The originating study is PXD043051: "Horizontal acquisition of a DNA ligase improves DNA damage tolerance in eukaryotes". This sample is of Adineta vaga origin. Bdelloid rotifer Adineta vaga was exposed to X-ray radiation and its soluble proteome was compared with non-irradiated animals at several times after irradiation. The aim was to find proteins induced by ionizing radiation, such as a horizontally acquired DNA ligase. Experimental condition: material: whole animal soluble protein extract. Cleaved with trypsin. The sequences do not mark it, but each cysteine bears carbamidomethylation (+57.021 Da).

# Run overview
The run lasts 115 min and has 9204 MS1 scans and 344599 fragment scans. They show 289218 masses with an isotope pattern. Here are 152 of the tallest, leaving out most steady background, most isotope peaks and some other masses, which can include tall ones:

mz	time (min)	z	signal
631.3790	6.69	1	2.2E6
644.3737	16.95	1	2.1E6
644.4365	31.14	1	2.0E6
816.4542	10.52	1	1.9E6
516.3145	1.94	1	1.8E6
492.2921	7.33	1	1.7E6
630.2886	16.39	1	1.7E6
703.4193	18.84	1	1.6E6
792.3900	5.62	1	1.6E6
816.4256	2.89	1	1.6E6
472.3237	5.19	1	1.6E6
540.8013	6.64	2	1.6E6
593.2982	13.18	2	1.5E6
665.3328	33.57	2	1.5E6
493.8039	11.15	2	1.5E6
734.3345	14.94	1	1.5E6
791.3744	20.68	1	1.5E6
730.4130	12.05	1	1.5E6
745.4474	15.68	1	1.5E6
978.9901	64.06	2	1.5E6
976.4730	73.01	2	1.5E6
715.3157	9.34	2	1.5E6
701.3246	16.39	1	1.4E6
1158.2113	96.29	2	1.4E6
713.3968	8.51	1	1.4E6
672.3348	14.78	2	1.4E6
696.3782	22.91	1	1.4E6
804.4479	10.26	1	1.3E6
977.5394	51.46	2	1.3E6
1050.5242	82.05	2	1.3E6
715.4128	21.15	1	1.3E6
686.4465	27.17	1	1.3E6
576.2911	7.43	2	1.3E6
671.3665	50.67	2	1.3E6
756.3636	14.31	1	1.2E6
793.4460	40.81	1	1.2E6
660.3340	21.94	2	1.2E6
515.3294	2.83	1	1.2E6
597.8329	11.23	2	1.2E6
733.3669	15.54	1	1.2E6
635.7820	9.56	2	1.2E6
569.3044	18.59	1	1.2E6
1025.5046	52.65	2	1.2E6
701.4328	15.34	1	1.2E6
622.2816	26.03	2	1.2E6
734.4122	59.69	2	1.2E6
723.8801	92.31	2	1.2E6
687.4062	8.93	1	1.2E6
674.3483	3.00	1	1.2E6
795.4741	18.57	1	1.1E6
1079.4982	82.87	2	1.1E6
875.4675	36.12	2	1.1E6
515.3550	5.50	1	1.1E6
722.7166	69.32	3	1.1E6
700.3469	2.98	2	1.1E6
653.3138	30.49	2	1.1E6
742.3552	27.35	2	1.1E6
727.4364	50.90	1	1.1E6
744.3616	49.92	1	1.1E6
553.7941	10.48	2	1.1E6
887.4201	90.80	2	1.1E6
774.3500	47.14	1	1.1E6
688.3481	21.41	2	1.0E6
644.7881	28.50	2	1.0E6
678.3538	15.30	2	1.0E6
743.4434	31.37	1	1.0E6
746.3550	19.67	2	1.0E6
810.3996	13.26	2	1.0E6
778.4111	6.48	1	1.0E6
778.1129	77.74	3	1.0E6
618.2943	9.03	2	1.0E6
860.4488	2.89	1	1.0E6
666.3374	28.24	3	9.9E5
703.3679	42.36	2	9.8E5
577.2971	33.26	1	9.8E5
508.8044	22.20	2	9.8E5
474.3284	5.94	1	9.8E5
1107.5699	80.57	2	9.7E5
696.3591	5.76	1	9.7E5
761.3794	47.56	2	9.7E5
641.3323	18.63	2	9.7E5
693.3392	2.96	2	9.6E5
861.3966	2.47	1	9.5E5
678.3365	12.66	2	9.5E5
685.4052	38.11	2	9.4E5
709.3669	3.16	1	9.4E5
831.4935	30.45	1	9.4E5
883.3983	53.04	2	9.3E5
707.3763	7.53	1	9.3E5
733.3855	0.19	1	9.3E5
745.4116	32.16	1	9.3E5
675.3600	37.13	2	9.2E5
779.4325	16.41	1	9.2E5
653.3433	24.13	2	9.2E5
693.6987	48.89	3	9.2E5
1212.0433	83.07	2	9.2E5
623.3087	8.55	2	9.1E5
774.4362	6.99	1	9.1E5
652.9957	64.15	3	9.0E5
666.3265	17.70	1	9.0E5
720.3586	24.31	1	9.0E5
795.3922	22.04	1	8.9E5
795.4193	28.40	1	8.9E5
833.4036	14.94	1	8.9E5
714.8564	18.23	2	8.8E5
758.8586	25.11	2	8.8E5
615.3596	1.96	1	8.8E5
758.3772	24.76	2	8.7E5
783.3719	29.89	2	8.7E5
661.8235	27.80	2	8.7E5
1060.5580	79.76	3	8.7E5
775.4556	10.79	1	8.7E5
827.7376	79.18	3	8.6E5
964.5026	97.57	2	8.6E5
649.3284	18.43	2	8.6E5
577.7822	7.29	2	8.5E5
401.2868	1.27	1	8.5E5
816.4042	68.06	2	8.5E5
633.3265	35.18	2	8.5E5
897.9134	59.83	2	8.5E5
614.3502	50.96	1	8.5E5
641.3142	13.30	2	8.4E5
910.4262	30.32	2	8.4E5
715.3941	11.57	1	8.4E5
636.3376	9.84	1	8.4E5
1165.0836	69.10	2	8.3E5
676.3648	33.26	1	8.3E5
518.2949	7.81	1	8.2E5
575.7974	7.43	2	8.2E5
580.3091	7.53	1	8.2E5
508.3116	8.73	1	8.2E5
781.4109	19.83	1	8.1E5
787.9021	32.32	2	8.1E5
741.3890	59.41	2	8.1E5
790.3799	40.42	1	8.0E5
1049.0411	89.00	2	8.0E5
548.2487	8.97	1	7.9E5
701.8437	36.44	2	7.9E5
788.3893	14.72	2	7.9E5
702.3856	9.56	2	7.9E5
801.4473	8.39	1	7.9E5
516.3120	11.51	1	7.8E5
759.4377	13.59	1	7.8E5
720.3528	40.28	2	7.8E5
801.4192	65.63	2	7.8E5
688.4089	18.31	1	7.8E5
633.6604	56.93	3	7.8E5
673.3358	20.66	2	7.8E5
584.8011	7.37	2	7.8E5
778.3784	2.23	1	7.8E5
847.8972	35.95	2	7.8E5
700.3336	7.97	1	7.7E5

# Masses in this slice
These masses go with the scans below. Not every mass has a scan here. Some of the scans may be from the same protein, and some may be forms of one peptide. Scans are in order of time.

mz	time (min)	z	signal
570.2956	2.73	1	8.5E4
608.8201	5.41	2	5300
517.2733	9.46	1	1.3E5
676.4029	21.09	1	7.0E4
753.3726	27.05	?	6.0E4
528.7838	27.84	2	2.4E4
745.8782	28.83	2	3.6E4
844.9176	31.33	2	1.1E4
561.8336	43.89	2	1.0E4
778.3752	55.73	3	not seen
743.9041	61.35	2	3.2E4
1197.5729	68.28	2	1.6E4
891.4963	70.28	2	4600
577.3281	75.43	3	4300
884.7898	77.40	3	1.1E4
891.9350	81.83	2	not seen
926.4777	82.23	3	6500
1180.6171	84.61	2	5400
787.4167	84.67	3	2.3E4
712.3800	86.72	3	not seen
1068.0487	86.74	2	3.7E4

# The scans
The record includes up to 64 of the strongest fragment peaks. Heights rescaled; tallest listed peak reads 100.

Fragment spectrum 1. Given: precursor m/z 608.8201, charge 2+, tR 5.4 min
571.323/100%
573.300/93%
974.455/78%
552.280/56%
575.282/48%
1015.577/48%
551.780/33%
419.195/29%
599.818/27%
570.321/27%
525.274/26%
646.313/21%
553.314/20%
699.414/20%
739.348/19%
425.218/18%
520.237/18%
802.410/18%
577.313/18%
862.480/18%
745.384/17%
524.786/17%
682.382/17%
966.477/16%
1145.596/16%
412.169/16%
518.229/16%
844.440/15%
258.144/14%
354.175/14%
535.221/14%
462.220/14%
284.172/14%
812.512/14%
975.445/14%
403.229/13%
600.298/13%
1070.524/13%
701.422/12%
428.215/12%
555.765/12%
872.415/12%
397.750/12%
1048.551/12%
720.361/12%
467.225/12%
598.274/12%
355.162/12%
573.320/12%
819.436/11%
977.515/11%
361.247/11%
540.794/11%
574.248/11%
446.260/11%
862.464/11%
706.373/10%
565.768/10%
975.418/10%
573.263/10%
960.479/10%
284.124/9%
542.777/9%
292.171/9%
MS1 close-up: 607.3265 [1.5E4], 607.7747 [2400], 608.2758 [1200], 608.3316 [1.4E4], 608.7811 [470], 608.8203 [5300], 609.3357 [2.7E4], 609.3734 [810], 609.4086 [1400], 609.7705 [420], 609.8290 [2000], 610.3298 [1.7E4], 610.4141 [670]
Peak annotations: int PAD (284.124); int PQQ (354.175); b4 (355.162); int PQQA (425.218); b5 (518.229); y5 (571.323); y10(2+) (573.300); int PADYK (575.282); precursor-H2O(2+) (599.818); precursor-NH3(2+) (600.298); b6 (646.313); y6-NH3 (682.382); y6 (699.414); y7 (862.480); y8-NH3 (960.479); y8 (977.515); y9 (1048.551); b10 (1070.524); y10 (1145.596)
Peptide candidates: {"APADYKPQQAK": "confident, 98%"}
Protein: Branchpoint-bridging protein (EDS130_LOCUS8392, A0A813XH52, Adineta ricciae)

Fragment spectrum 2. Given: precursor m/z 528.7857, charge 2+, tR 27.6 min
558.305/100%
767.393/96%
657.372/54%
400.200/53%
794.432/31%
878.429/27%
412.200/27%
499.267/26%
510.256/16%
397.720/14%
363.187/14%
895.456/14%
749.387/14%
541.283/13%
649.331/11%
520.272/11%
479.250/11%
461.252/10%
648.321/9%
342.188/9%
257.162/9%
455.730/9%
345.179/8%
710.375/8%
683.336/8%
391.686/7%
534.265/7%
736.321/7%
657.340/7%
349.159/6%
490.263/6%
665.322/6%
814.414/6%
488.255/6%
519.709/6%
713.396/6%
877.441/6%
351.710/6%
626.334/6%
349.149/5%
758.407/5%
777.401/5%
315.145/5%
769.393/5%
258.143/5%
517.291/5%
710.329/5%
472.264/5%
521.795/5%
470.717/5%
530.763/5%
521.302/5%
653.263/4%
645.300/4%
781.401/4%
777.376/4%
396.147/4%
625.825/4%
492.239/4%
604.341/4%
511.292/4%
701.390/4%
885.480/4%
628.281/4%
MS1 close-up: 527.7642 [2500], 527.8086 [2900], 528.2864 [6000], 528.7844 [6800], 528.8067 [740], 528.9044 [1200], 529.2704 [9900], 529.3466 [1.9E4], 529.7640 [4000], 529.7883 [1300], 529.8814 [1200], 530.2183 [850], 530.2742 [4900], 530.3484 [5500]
Peak annotations: y2-H2O (257.162); y2-NH3 (258.143); int WQ (315.145); y6(2+) (397.720); b3 (400.200); int PWQ (412.200); b7(2+) (455.730); y3 (461.252); y7(2+) (479.250); b4 (499.267); precursor-NH3(2+) (520.272); y4-NH3 (541.283); y4 (558.305); y5 (657.372); y6-NH3 (777.401); y6 (794.432)
Peptide candidates: {"VYHVPWQK": "confident, 99%"}
Protein: Cystatin domain-containing protein (EDS130_LOCUS25898, A0A814X4L3, Adineta ricciae)

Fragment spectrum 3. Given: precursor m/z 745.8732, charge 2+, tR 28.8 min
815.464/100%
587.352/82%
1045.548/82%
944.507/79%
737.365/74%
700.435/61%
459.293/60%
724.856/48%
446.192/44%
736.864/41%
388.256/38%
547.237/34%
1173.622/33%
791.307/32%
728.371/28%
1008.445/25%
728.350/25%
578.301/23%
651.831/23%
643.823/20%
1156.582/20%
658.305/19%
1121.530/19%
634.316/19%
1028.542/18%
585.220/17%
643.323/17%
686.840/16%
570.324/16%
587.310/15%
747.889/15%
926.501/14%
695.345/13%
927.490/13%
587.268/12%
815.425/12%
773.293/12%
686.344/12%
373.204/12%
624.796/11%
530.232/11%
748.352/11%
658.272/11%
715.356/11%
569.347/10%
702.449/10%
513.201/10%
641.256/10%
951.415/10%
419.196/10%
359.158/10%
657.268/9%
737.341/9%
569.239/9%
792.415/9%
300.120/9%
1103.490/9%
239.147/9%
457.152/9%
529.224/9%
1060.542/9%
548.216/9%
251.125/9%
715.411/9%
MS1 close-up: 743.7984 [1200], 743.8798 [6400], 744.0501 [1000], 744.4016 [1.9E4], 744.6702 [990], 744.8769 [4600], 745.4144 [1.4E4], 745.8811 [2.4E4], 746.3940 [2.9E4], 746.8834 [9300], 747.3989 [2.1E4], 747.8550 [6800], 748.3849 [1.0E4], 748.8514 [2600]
Peak annotations: b3-H2O (300.120); int EQT (359.158); y3 (388.256); b4 (446.192); y4 (459.293); b5-H2O (529.224); b5 (547.237); y5-NH3 (570.324); y10-H2O(2+) (578.301); y10(2+) (587.310); y5 (587.352); y11-NH3(2+) (643.323); y11-NH3(2+)+i (643.823); y11(2+) (651.831); b6-H2O (658.272); y12-H2O(2+) (686.344); y12-NH3(2+) (686.840); y12(2+) (695.345); y6 (700.435); precursor-H2O(2+) (736.864); precursor-NH3(2+) (737.365); b7-H2O (773.293); b7 (791.307); y7 (815.464); y8-H2O (926.501); y8 (944.507); y9 (1045.548); b10 (1103.490); y10-NH3 (1156.582); y10 (1173.622)
Peptide candidates: {"TSEQTEDIQALQK": "confident, 99%"}
Protein: K Homology domain-containing protein (EDS130_LOCUS6445, A0A813YUM6, Adineta ricciae)

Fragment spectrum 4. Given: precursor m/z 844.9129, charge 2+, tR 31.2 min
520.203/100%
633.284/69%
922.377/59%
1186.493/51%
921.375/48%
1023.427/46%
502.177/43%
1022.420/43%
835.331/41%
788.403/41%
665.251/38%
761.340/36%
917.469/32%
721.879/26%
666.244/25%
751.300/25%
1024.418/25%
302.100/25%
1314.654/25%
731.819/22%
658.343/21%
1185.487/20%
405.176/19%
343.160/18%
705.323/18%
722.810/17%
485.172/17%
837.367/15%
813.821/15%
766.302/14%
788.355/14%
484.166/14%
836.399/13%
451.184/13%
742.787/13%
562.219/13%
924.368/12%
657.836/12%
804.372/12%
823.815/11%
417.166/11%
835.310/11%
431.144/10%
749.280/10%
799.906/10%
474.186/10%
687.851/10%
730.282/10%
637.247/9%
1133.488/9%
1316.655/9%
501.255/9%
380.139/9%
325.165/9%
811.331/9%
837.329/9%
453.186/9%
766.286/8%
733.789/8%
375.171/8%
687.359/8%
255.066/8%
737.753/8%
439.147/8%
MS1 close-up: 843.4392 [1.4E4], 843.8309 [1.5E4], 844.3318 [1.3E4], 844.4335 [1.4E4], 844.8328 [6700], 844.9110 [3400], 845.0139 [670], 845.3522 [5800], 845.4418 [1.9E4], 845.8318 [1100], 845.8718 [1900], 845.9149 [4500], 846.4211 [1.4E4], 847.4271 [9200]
Peak annotations: b3 (375.171); y11(2+) (657.836); y5 (705.323); y12(2+) (721.879); y6 (804.372); precursor-NH3(2+) (836.399); y7 (917.469); y11 (1314.654)
Peptide candidates: {"DMKPSNVLVNQQCR": "tentative, 50%"}
Protein: Mitogen-activated protein kinase (EDS130_LOCUS6322, A0A815VSV4, Adineta ricciae), if the peptide is right
Looks chimeric with: ADEGEYTCQIDDDR/2 at m/z 843.83, with y3 (405.176); b5 (502.177); y4 (520.203); y5 (633.284); y7 (921.375); y8 (1022.420); y9 (1185.487)

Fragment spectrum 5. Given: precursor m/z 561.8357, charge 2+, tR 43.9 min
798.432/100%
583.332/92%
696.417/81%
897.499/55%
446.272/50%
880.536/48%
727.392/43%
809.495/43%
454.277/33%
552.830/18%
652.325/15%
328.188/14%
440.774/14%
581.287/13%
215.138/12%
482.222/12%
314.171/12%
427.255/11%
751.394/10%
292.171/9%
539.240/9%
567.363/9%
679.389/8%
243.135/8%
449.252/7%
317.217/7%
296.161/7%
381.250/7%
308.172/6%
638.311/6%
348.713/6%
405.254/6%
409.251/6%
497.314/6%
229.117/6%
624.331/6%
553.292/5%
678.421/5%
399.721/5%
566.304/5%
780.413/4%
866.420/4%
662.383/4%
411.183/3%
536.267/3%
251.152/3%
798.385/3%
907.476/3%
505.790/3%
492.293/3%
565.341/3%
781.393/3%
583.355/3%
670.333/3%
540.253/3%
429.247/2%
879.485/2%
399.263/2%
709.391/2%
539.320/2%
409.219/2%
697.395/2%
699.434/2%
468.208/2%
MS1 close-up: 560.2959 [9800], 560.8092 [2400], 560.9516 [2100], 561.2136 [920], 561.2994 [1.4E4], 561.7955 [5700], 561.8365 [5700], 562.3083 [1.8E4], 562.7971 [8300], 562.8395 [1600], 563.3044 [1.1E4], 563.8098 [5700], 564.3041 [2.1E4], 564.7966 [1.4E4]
Peak annotations: a2 (215.138); b2 (243.135); int LH (251.152); y5(2+) (292.171); b3-H2O (296.161); int LHG (308.172); b3 (314.171); y6(2+) (348.713); a4 (399.263); y7(2+) (405.254); int LHGT (409.219); b4 (427.255); y4-NH3 (429.247); y8(2+) (440.774); y4 (446.272); y9(2+) (497.314); precursor-H2O(2+) (552.830); y5-NH3 (566.304); y5 (583.332); y6-NH3 (679.389); y6 (696.417); y7 (809.495); y8 (880.536)
Peptide candidates: {"ELALLHGTLR": "confident, 99%"}
Protein: Branchpoint-bridging protein (EDS130_LOCUS8392, A0A813XH52, Adineta ricciae)

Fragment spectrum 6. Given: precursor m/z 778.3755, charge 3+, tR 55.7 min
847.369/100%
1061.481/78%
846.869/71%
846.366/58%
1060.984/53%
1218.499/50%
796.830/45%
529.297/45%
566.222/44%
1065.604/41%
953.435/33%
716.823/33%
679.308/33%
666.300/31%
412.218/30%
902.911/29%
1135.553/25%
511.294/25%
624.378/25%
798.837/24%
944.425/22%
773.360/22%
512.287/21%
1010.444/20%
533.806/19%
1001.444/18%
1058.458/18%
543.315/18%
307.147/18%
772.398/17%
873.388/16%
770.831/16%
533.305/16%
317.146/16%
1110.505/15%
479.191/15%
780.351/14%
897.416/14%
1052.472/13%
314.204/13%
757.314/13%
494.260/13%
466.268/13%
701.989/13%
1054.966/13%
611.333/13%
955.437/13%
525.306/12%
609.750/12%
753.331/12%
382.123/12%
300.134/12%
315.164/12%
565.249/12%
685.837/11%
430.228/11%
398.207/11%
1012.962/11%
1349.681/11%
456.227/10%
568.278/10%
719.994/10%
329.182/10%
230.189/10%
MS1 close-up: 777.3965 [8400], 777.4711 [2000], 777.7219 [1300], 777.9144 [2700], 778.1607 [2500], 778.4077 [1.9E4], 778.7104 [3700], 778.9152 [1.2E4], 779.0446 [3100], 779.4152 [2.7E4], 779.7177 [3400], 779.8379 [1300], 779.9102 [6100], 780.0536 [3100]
Peak annotations: y2 (307.147); b3 (314.204); int VTN (315.164); int TNT (317.146); int NTI (329.182); int TNTI (430.228); y4 (479.191); b5-H2O (511.294); b5 (529.297); y5 (566.222); b6-H2O (624.378); y16(2+) (846.366); y16(2+)+i (846.869); y16(2+)+2i (847.369); y17(2+) (902.911); y18-H2O(2+) (944.425); y18(2+) (953.435); y19-H2O(2+) (1001.444); y19(2+) (1010.444); y20-NH3(2+) (1052.472); y20(2+) (1060.984); y20(2+)+i (1061.481); y21(2+) (1110.505)
Peptide candidates: {"IVTNTIICTICGGAGHVSGDCK": "fairly confident, 90%"}
Protein: a variant or close relative of Branchpoint-bridging protein (EDS130_LOCUS8392, A0A813XH52, Adineta ricciae)

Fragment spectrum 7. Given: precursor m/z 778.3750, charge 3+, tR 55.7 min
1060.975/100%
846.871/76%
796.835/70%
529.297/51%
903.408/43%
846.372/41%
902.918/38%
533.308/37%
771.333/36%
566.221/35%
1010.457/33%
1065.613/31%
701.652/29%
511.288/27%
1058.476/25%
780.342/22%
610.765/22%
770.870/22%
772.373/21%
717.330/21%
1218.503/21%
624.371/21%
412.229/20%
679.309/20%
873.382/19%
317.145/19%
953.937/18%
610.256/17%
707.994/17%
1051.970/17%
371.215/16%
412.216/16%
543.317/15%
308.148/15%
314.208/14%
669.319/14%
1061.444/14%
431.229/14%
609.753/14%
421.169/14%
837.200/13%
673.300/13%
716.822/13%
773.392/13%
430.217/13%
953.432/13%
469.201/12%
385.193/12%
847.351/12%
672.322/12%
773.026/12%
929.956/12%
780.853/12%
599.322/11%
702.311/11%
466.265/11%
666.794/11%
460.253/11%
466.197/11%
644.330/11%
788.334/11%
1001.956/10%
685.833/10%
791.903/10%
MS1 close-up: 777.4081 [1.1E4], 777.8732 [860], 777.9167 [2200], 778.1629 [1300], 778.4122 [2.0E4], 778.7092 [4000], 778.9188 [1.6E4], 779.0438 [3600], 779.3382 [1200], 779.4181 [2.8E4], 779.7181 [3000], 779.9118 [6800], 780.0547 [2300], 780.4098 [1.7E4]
Same precursor as scan 6 and at about the same time. The peaks in common include scan 6's b3, b5, y5, y16(2+), y17(2+), y18(2+), y19(2+) and y20(2+).
Peak annotations: b3 (314.208); int TNT (317.145); b5-H2O (511.288); b5 (529.297); y5 (566.221); b6-H2O (624.371); precursor-H2O(3+) (772.373); y16(2+) (846.372); y16(2+)+i (846.871); y17(2+) (902.918); y18(2+) (953.432); y18(2+)+i (953.937); y19-NH3(2+) (1001.956); y19(2+) (1010.457); y20-H2O(2+) (1051.970); y20(2+) (1060.975)
Peptide candidates: {"IVTNTIICTICGGAGHVSGDCK": "fairly confident, 90%"}
Protein: a variant or close relative of Branchpoint-bridging protein (EDS130_LOCUS8392, A0A813XH52, Adineta ricciae)

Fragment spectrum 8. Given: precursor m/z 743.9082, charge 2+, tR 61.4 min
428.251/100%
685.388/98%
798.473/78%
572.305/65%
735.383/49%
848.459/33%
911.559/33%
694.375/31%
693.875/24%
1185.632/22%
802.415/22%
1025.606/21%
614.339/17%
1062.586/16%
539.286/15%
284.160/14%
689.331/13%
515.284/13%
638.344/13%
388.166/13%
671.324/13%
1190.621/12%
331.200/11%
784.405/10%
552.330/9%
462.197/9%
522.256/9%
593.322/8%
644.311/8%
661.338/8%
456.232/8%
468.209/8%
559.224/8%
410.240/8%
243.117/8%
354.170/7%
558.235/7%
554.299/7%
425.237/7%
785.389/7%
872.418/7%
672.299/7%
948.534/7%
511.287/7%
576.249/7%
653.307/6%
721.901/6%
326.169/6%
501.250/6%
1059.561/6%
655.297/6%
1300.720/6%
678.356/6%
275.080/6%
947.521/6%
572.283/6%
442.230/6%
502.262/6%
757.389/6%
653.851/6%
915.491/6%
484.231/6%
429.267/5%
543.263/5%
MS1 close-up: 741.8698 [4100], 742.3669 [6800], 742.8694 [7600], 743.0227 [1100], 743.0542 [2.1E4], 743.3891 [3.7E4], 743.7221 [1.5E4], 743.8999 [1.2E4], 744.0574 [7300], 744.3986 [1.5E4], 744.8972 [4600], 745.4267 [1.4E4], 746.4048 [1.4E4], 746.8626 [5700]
Peak annotations: int CN (275.080); b3-H2O (284.160); y3 (331.200); int ICN (388.166); y4-H2O (410.240); y4 (428.251); b4 (462.197); int ICNL (501.250); y5 (515.284); y6-H2O (554.299); b5-H2O (558.235); b5-NH3 (559.224); y6 (572.305); b5 (576.249); y11(2+) (593.322); a6 (661.338); b6-H2O (671.324); b6-NH3 (672.299); y7 (685.388); b6 (689.331); precursor-NH3(2+) (735.383); b7-H2O (784.405); b7-NH3 (785.389); y8 (798.473); b7 (802.415); y9 (911.559); b8 (915.491); y10 (1025.606); b10 (1059.561); y11 (1185.632)
Peptide candidates: {"TSICNLILGSPPSK": "fairly confident, 90%"}
Protein: K Homology domain-containing protein (EDS130_LOCUS6445, A0A813YUM6, Adineta ricciae)
Looks chimeric with: VPVENVLGGVGNGFK/2 at m/z 743.41, with b4 (425.237); b5 (539.286); y7 (678.356); y9 (848.459); y12 (1190.621)

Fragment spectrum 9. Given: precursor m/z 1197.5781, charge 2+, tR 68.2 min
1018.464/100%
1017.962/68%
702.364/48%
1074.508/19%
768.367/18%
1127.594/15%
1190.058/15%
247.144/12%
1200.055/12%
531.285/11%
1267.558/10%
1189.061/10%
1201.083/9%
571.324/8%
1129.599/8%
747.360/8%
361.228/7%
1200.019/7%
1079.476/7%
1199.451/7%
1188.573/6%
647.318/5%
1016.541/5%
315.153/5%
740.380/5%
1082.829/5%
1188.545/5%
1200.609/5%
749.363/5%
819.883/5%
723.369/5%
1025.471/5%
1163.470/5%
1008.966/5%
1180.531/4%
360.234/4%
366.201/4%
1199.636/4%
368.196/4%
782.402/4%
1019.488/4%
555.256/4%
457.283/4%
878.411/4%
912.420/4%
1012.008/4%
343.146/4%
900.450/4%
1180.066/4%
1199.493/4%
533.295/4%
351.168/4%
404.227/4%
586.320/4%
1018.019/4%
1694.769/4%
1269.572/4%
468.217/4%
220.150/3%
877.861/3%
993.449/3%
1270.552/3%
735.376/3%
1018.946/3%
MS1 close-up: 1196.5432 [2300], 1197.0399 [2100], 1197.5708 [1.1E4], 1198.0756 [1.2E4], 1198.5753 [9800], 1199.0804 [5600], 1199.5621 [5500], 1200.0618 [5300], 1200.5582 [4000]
Peak annotations: b2 (247.144); int PNM (343.146); b3 (360.234); b4 (457.283); y4 (531.285); b5 (571.324); b6 (702.364); y6 (747.360); b7-NH3 (782.402); y7 (878.411); b8 (900.450); y16(2+) (912.420); y18-H2O(2+) (1008.966); y18(2+) (1017.962); y18(2+)+i (1018.464); y19(2+) (1074.508); y9 (1079.476); b10 (1127.594); y10 (1180.531); precursor-H2O(2+) (1188.573); precursor-NH3(2+) (1189.061); y11 (1267.558)
Peptide candidates: {"VFLPNMPTNISTSNMSEQQQK": "confident, 99%"}
Protein: Branchpoint-bridging protein (EDS130_LOCUS8392, A0A813XH52, Adineta ricciae)

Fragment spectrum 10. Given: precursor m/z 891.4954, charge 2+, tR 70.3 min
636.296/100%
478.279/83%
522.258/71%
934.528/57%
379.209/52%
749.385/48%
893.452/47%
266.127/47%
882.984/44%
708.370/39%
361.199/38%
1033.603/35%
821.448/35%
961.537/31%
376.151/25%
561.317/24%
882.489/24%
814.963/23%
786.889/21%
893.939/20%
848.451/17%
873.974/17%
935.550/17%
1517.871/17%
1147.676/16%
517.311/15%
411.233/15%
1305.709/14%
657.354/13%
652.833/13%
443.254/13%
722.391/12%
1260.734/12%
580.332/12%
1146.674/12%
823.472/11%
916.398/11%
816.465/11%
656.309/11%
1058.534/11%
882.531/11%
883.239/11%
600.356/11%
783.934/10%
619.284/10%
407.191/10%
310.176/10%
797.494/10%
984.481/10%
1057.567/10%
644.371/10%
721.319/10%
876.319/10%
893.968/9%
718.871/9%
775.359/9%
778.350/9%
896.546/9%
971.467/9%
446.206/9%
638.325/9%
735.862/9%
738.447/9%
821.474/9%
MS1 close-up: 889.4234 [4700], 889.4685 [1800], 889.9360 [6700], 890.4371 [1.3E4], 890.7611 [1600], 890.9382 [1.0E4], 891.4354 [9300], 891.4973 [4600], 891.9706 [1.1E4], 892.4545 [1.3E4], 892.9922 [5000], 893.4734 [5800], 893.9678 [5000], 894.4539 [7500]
Peak annotations: b2 (266.127); y2 (310.176); b3-H2O (361.199); int PDY (376.151); b3 (379.209); y3-H2O (407.191); b7(2+) (411.233); int LVTE (443.254); b4 (478.279); b9(2+) (517.311); y4 (522.258); b5-H2O (561.317); y5-NH3 (619.284); y5 (636.296); b6 (708.370); y6 (749.385); b7 (821.448); y7 (848.451); precursor-H2O(2+) (882.489); precursor-NH3(2+) (882.984); b8 (934.528); y8 (961.537); b9 (1033.603); b10 (1146.674); b10+i (1147.676); b11 (1260.734)
Peptide candidates: {"HQLVTELLVLNPDYK": "confident, 99%"}
Protein: a variant or close relative of Branchpoint-bridging protein (EDS130_LOCUS8392, A0A813XH52, Adineta ricciae)

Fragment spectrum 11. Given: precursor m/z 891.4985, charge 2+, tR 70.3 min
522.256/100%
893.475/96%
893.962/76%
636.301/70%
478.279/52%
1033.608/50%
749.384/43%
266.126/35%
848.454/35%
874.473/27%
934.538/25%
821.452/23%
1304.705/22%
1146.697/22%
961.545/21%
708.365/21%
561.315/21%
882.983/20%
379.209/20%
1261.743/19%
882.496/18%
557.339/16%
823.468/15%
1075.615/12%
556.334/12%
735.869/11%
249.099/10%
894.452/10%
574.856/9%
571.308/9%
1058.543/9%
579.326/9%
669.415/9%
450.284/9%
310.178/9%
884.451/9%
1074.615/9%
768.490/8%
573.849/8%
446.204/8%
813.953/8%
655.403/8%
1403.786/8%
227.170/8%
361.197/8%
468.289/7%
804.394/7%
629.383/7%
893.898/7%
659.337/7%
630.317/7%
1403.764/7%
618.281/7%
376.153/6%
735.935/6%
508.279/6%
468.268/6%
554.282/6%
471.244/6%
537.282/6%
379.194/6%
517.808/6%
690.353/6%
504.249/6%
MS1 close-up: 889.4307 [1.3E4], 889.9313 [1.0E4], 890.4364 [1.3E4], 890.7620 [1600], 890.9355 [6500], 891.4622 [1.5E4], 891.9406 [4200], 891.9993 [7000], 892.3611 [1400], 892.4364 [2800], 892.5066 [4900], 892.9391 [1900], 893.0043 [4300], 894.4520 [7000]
The same precursor as scan 10 and at about the same time. The peaks in common include scan 10's b9, b10, y2, y4, y5, y6, y7 and y8.
Peak annotations: b2-NH3 (249.099); b2 (266.126); y2 (310.178); b3-H2O (361.197); int PDY (376.153); b3 (379.209); a4 (450.284); b4 (478.279); y4-H2O (504.249); y4 (522.256); b5-H2O (561.315); b10(2+) (573.849); b5 (579.326); y5 (636.301); b6-H2O (690.353); b6 (708.365); y6 (749.384); y14-H2O(2+) (813.953); b7 (821.452); y7 (848.454); precursor-H2O(2+) (882.496); precursor-NH3(2+) (882.983); b8 (934.538); y8 (961.545); b9 (1033.608); y9 (1074.615); b10 (1146.697); y11 (1304.705); y12 (1403.786)
Peptide candidates: {"HQLVTELLVLNPDYK": "confident, 99%"}
Protein: a variant or close relative of Branchpoint-bridging protein (EDS130_LOCUS8392, A0A813XH52, Adineta ricciae)

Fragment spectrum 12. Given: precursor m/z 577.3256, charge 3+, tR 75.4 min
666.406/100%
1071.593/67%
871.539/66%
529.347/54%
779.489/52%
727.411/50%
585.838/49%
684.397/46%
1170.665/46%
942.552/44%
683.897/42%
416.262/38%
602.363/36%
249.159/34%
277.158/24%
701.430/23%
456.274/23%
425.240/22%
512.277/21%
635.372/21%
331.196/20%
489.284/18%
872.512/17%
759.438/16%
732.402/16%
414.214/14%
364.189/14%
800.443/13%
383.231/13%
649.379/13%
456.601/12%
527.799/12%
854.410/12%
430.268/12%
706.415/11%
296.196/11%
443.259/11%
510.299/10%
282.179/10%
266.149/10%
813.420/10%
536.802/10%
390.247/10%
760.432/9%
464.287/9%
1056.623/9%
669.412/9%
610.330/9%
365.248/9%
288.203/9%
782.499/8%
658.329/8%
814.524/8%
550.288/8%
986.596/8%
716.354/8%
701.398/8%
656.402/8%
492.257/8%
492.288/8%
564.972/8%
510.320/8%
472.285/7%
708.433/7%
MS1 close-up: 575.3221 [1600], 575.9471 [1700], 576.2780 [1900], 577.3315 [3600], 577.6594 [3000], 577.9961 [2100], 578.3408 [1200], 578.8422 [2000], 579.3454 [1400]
Peak annotations: a2 (249.159); b2 (277.158); y2 (288.203); int PVV (296.196); b3 (364.189); int SPVV (383.231); y6(2+) (390.247); int YLH (414.214); y3 (416.262); int PVVE (425.240); y4 (529.347); y9(2+) (585.838); y10(2+) (635.372); y5-NH3 (649.379); y5 (666.406); y11(2+) (683.897); y11(2+)+i (684.397); y12(2+) (727.411); y6 (779.489); y7 (942.552); y8 (1071.593); y9 (1170.665)
Peptide candidates: {"IYSPVVEYLHLQIR": "confident, 99%"}
Protein: a variant or close relative of K Homology domain-containing protein (EDS130_LOCUS6445, A0A813YUM6, Adineta ricciae)

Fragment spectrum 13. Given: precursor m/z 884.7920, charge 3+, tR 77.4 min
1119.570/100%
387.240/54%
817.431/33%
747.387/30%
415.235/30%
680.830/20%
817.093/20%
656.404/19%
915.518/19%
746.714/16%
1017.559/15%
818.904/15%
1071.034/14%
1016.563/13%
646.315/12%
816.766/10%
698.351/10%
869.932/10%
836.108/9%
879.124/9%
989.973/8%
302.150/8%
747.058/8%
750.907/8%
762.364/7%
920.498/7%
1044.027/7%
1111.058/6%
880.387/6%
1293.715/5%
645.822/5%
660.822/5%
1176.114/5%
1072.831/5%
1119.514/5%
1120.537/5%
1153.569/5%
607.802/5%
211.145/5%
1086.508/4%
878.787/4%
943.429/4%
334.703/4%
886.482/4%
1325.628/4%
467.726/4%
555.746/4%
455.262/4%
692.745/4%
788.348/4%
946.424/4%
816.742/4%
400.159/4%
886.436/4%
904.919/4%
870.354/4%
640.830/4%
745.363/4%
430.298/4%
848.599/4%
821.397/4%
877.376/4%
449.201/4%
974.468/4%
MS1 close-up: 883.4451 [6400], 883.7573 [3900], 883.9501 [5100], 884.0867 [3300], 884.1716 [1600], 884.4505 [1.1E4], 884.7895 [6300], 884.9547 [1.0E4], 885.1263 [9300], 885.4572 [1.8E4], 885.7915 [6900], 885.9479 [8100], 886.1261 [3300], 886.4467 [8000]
Peak annotations: no assignments
Peptide candidates: no peptide assigned

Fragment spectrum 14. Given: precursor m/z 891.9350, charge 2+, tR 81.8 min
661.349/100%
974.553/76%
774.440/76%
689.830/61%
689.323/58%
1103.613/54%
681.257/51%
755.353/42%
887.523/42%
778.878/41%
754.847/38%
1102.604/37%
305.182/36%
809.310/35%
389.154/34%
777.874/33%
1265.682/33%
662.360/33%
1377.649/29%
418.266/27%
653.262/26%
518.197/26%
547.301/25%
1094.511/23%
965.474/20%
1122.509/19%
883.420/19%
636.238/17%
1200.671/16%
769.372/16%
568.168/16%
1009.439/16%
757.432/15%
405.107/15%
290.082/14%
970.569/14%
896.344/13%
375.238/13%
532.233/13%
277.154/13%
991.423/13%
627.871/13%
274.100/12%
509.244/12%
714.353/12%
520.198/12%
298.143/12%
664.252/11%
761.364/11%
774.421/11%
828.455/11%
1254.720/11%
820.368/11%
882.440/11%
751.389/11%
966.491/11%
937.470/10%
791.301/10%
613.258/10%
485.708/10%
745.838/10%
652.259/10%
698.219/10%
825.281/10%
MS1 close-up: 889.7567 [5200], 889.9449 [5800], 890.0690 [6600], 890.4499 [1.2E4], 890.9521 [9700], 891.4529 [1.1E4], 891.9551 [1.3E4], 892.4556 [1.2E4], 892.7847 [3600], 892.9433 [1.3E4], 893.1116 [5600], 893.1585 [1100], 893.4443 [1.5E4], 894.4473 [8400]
Peak annotations: int CE (290.082); y3 (305.182); b3 (389.154); int DCE (405.107); y4 (418.266); b4 (518.197); y5 (547.301); int DCEY (568.168); a5 (653.262); y6 (661.349); b5 (681.257); y13-NH3(2+) (769.372); y7 (774.440); y13(2+) (777.874); b6-H2O (791.301); b6 (809.310); precursor-NH3(2+) (883.420); y8 (887.523); b7 (896.344); y9 (974.553); b8-H2O (991.423); b8 (1009.439); y10 (1102.604); b9 (1122.509); y11 (1265.682)
Peptide candidates: {"LDCEYQSLINELTGK": "confident, 99%"}
Protein: Branchpoint-bridging protein (EDS130_LOCUS8392, A0A813XH52, Adineta ricciae)
Looks chimeric with: YIMPWEAEFIDSQR/2 at m/z 892.92, with b2 (277.154); b6 (820.368); y8 (965.474); y9 (1094.511); y11 (1377.649)

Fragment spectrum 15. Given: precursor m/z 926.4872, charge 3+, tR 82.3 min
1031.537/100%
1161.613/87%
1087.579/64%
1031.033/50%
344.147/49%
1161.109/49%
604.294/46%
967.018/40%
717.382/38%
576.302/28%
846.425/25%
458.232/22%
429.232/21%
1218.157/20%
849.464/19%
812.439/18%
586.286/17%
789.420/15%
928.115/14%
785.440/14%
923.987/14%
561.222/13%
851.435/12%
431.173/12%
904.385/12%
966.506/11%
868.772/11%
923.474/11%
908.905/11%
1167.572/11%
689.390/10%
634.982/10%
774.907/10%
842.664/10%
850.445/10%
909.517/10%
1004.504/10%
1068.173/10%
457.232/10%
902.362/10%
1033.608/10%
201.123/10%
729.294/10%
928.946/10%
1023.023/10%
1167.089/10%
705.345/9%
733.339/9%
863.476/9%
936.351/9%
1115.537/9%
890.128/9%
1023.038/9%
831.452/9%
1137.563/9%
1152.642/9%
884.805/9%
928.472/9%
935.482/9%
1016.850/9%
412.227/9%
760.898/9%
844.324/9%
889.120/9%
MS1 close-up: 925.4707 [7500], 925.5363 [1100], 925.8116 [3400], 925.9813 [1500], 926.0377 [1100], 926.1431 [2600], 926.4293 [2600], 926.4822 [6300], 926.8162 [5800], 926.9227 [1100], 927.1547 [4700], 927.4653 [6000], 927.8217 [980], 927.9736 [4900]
Peak annotations: a2 (201.123); b3 (344.147); a4 (429.232); b4 (457.232); a5 (576.302); b5-H2O (586.286); b5 (604.294); a6 (689.390); b6 (717.382); y7 (789.420); b7 (846.425); y15(2+) (849.464); y22(3+) (850.445); y17(2+) (966.506); y18(2+) (1031.033); y18(2+)+i (1031.537); b19(2+) (1087.579); y20(2+) (1161.109); y20(2+)+i (1161.613)
Peptide candidates: {"LDDLFLESFEINDVKPLKGDNLSR": "fairly confident, 90%"}
Protein: K Homology domain-containing protein (EDS130_LOCUS6445, A0A813YUM6, Adineta ricciae)

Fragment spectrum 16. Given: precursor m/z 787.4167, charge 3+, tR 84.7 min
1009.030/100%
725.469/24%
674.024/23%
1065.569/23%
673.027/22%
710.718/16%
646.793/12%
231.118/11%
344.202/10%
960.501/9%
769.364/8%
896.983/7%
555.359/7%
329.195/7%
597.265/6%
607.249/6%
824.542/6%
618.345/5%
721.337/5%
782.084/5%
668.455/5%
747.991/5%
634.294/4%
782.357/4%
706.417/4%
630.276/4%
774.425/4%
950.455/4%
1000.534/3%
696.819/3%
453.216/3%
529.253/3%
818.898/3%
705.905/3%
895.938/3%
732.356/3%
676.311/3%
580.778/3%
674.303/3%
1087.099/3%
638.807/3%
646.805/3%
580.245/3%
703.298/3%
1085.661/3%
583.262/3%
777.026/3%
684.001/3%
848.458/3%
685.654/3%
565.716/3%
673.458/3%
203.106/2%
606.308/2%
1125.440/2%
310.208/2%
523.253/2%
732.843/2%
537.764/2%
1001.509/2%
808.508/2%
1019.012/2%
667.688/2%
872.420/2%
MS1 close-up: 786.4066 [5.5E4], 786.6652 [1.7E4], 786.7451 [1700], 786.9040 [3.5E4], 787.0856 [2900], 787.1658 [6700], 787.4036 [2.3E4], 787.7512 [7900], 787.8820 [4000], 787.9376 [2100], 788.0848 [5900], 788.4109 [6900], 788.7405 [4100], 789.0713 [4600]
Peak annotations: b2 (231.118); y3 (329.195); b3 (344.202); y5 (555.359); int PQEDH (607.249); y6 (668.455); y18(3+) (673.027); y13(2+) (705.905); y19(3+) (710.718); y7 (725.469); y14(2+) (774.425); y8 (824.542); b8 (950.455); y17(2+) (960.501); y18-NH3(2+) (1000.534); y18(2+) (1009.030); y19(2+) (1065.569); y10 (1085.661)
Peptide candidates: {"VMIPQEDHPEVNFVGLIIGPR": "confident, 99%"}
Protein: Branchpoint-bridging protein (EDS130_LOCUS8392, A0A813XH52, Adineta ricciae)

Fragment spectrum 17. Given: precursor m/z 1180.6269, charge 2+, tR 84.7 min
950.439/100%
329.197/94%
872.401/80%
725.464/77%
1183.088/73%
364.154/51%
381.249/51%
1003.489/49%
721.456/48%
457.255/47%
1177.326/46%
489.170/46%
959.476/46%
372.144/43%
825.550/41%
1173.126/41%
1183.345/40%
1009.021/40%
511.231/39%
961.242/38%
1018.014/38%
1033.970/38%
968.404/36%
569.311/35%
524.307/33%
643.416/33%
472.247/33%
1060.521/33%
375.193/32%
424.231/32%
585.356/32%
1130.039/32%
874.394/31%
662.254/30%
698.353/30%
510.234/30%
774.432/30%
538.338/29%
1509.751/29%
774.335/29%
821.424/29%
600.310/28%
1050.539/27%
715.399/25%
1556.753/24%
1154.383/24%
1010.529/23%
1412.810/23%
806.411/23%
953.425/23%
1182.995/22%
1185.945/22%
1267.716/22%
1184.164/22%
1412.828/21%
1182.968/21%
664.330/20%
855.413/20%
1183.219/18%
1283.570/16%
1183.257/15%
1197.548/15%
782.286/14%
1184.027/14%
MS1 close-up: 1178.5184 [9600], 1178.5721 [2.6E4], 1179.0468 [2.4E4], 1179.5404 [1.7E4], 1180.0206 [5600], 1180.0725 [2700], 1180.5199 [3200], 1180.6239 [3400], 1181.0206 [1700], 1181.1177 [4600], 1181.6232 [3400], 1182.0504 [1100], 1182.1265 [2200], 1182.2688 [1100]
The same neutral mass as scan 16, at another charge and at about the same time. The peaks in common include that scan's b8, y3, y7, y14(2+) and y18(2+).
Peak annotations: y3 (329.197); y5-NH3 (538.338); b5 (569.311); b6 (698.353); y7 (725.464); y14(2+) (774.432); b8 (950.439); y18(2+) (1009.021)
Peptide candidates: {"VMIPQEDHPEVNFVGLIIGPR": "fairly confident, 90%"}
Protein: Branchpoint-bridging protein (EDS130_LOCUS8392, A0A813XH52, Adineta ricciae)

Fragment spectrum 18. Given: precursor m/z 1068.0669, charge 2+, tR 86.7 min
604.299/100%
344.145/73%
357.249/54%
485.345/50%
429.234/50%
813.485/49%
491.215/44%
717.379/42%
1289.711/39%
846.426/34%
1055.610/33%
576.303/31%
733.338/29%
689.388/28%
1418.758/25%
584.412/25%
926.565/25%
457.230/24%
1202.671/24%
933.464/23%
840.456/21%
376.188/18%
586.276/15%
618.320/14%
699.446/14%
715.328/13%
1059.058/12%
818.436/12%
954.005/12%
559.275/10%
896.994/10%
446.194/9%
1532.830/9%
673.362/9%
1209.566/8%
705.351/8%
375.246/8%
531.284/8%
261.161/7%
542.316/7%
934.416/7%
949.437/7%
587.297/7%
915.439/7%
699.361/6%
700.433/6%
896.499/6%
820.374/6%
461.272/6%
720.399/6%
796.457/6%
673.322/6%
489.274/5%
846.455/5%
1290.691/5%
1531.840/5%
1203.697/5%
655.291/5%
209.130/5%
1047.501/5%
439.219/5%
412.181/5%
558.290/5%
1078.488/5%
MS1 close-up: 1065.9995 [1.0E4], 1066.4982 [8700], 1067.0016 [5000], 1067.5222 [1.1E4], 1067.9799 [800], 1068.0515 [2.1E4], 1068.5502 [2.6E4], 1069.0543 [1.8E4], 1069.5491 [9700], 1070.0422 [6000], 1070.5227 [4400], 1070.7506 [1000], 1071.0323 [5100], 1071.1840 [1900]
Compared with scan 15, this peptide measures about 642.32 Da lighter. Shared peaks include scan 15's b3, b4, b5, b6 and b7.
Peak annotations: int LF (261.161); b3 (344.145); y3 (357.249); int DLF (376.188); a4 (429.234); b4-H2O (439.219); b4 (457.230); y4 (485.345); int DLFL (489.274); int DDLF (491.215); a5 (576.303); y5 (584.412); b5 (604.299); a6 (689.388); y6 (699.446); b6 (717.379); y7-NH3 (796.457); y7 (813.485); b7 (846.426); y15(2+) (896.499); y15(2+)+i (896.994); b8-H2O (915.439); y8 (926.565); b8 (933.464); y16(2+) (954.005); y9 (1055.610); precursor-H2O(2+) (1059.058); y10 (1202.671); b10 (1209.566); y11 (1289.711); y12 (1418.758); y13 (1531.840); y13+i (1532.830)
Peptide candidates: {"LDDLFLESFEINDVKPLK": "confident, 99%"}
Protein: K Homology domain-containing protein (EDS130_LOCUS6445, A0A813YUM6, Adineta ricciae)

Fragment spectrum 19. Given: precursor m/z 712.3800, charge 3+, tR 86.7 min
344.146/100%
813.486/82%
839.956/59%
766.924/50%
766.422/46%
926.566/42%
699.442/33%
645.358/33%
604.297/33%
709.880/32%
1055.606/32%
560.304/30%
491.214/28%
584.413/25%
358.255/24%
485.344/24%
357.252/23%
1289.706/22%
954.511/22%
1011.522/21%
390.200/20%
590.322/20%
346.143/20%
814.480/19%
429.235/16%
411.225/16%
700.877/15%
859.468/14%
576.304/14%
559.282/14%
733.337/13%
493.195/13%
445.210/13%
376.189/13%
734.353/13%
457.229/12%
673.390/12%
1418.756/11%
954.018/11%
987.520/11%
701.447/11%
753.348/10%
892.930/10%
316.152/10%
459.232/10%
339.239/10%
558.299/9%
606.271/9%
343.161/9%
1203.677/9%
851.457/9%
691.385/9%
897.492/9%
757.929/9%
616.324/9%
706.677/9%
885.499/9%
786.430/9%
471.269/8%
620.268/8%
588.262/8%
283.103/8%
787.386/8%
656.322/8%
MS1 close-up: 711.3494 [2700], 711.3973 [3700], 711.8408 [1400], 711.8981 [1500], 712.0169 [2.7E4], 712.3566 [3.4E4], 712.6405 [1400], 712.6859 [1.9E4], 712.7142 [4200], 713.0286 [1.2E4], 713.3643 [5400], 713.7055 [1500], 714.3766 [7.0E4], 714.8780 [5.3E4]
Same neutral mass as scan 18, in a different charge state and at about the same time. The peaks in common include scan 18's y5, y6, y7, y8, y9, y11, y12 and y16(2+).
Peak annotations: a3 (316.152); y3-H2O (339.239); int IND (343.161); b3 (344.146); y3 (357.252); int DLF (376.189); int FLE (390.200); a4 (429.235); b4 (457.229); y4 (485.344); int DDLF (491.214); int ESFE (493.195); a5 (576.304); y5 (584.413); b5 (604.297); y11(2+) (645.358); y6 (699.442); y12-H2O(2+) (700.877); y12(2+) (709.880); y13(2+) (766.422); y13(2+)+i (766.924); y7 (813.486); y14(2+) (839.956); y8 (926.566); y16(2+) (954.018); y16(2+)+i (954.511); y17(2+) (1011.522); y9 (1055.606); y11 (1289.706); y12 (1418.756)
Peptide candidates: {"LDDLFLESFEINDVKPLK": "confident, 99%"}
Protein: K Homology domain-containing protein (EDS130_LOCUS6445, A0A813YUM6, Adineta ricciae)

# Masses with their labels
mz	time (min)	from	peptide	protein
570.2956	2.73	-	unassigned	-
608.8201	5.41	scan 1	APADYKPQQAK	Branchpoint-bridging protein (A0A813XH52)
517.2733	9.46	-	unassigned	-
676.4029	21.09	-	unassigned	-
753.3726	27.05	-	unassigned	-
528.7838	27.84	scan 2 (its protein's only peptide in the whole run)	VYHVPWQK	Cystatin domain-containing protein (A0A814X4L3) (rests on one peptide)
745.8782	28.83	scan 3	TSEQTEDIQALQK	K Homology domain-containing protein (A0A813YUM6)
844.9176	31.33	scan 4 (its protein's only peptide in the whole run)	DMKPSNVLVNQQCR (uncertain)	Mitogen-activated protein kinase (A0A815VSV4), if the peptide is right (rests on one peptide)
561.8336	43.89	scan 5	ELALLHGTLR	Branchpoint-bridging protein (A0A813XH52)
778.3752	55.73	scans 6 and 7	IVTNTIICTICGGAGHVSGDCK	a variant or close relative of Branchpoint-bridging protein (A0A813XH52)
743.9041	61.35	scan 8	TSICNLILGSPPSK	K Homology domain-containing protein (A0A813YUM6)
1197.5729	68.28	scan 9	VFLPNMPTNISTSNMSEQQQK	Branchpoint-bridging protein (A0A813XH52)
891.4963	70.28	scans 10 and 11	HQLVTELLVLNPDYK	a variant or close relative of Branchpoint-bridging protein (A0A813XH52)
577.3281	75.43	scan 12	IYSPVVEYLHLQIR	a variant or close relative of K Homology domain-containing protein (A0A813YUM6)
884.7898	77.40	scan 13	unassigned	-
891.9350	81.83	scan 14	LDCEYQSLINELTGK	Branchpoint-bridging protein (A0A813XH52)
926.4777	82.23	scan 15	LDDLFLESFEINDVKPLKGDNLSR	K Homology domain-containing protein (A0A813YUM6)
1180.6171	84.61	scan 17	VMIPQEDHPEVNFVGLIIGPR	Branchpoint-bridging protein (A0A813XH52)
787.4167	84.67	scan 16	VMIPQEDHPEVNFVGLIIGPR	Branchpoint-bridging protein (A0A813XH52)
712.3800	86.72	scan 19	LDDLFLESFEINDVKPLK	K Homology domain-containing protein (A0A813YUM6)
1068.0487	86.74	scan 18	LDDLFLESFEINDVKPLK	K Homology domain-containing protein (A0A813YUM6)

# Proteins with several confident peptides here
- Scans 1, 5, 6, 7, 9, 10, 11, 14, 16 and 17: 7 peptides of Branchpoint-bridging protein (EDS130_LOCUS8392, A0A813XH52, Adineta ricciae) or of its close relatives.
- Scans 3, 8, 12, 15, 18 and 19: 5 peptides of K Homology domain-containing protein (EDS130_LOCUS6445, A0A813YUM6, Adineta ricciae) or of its close relatives.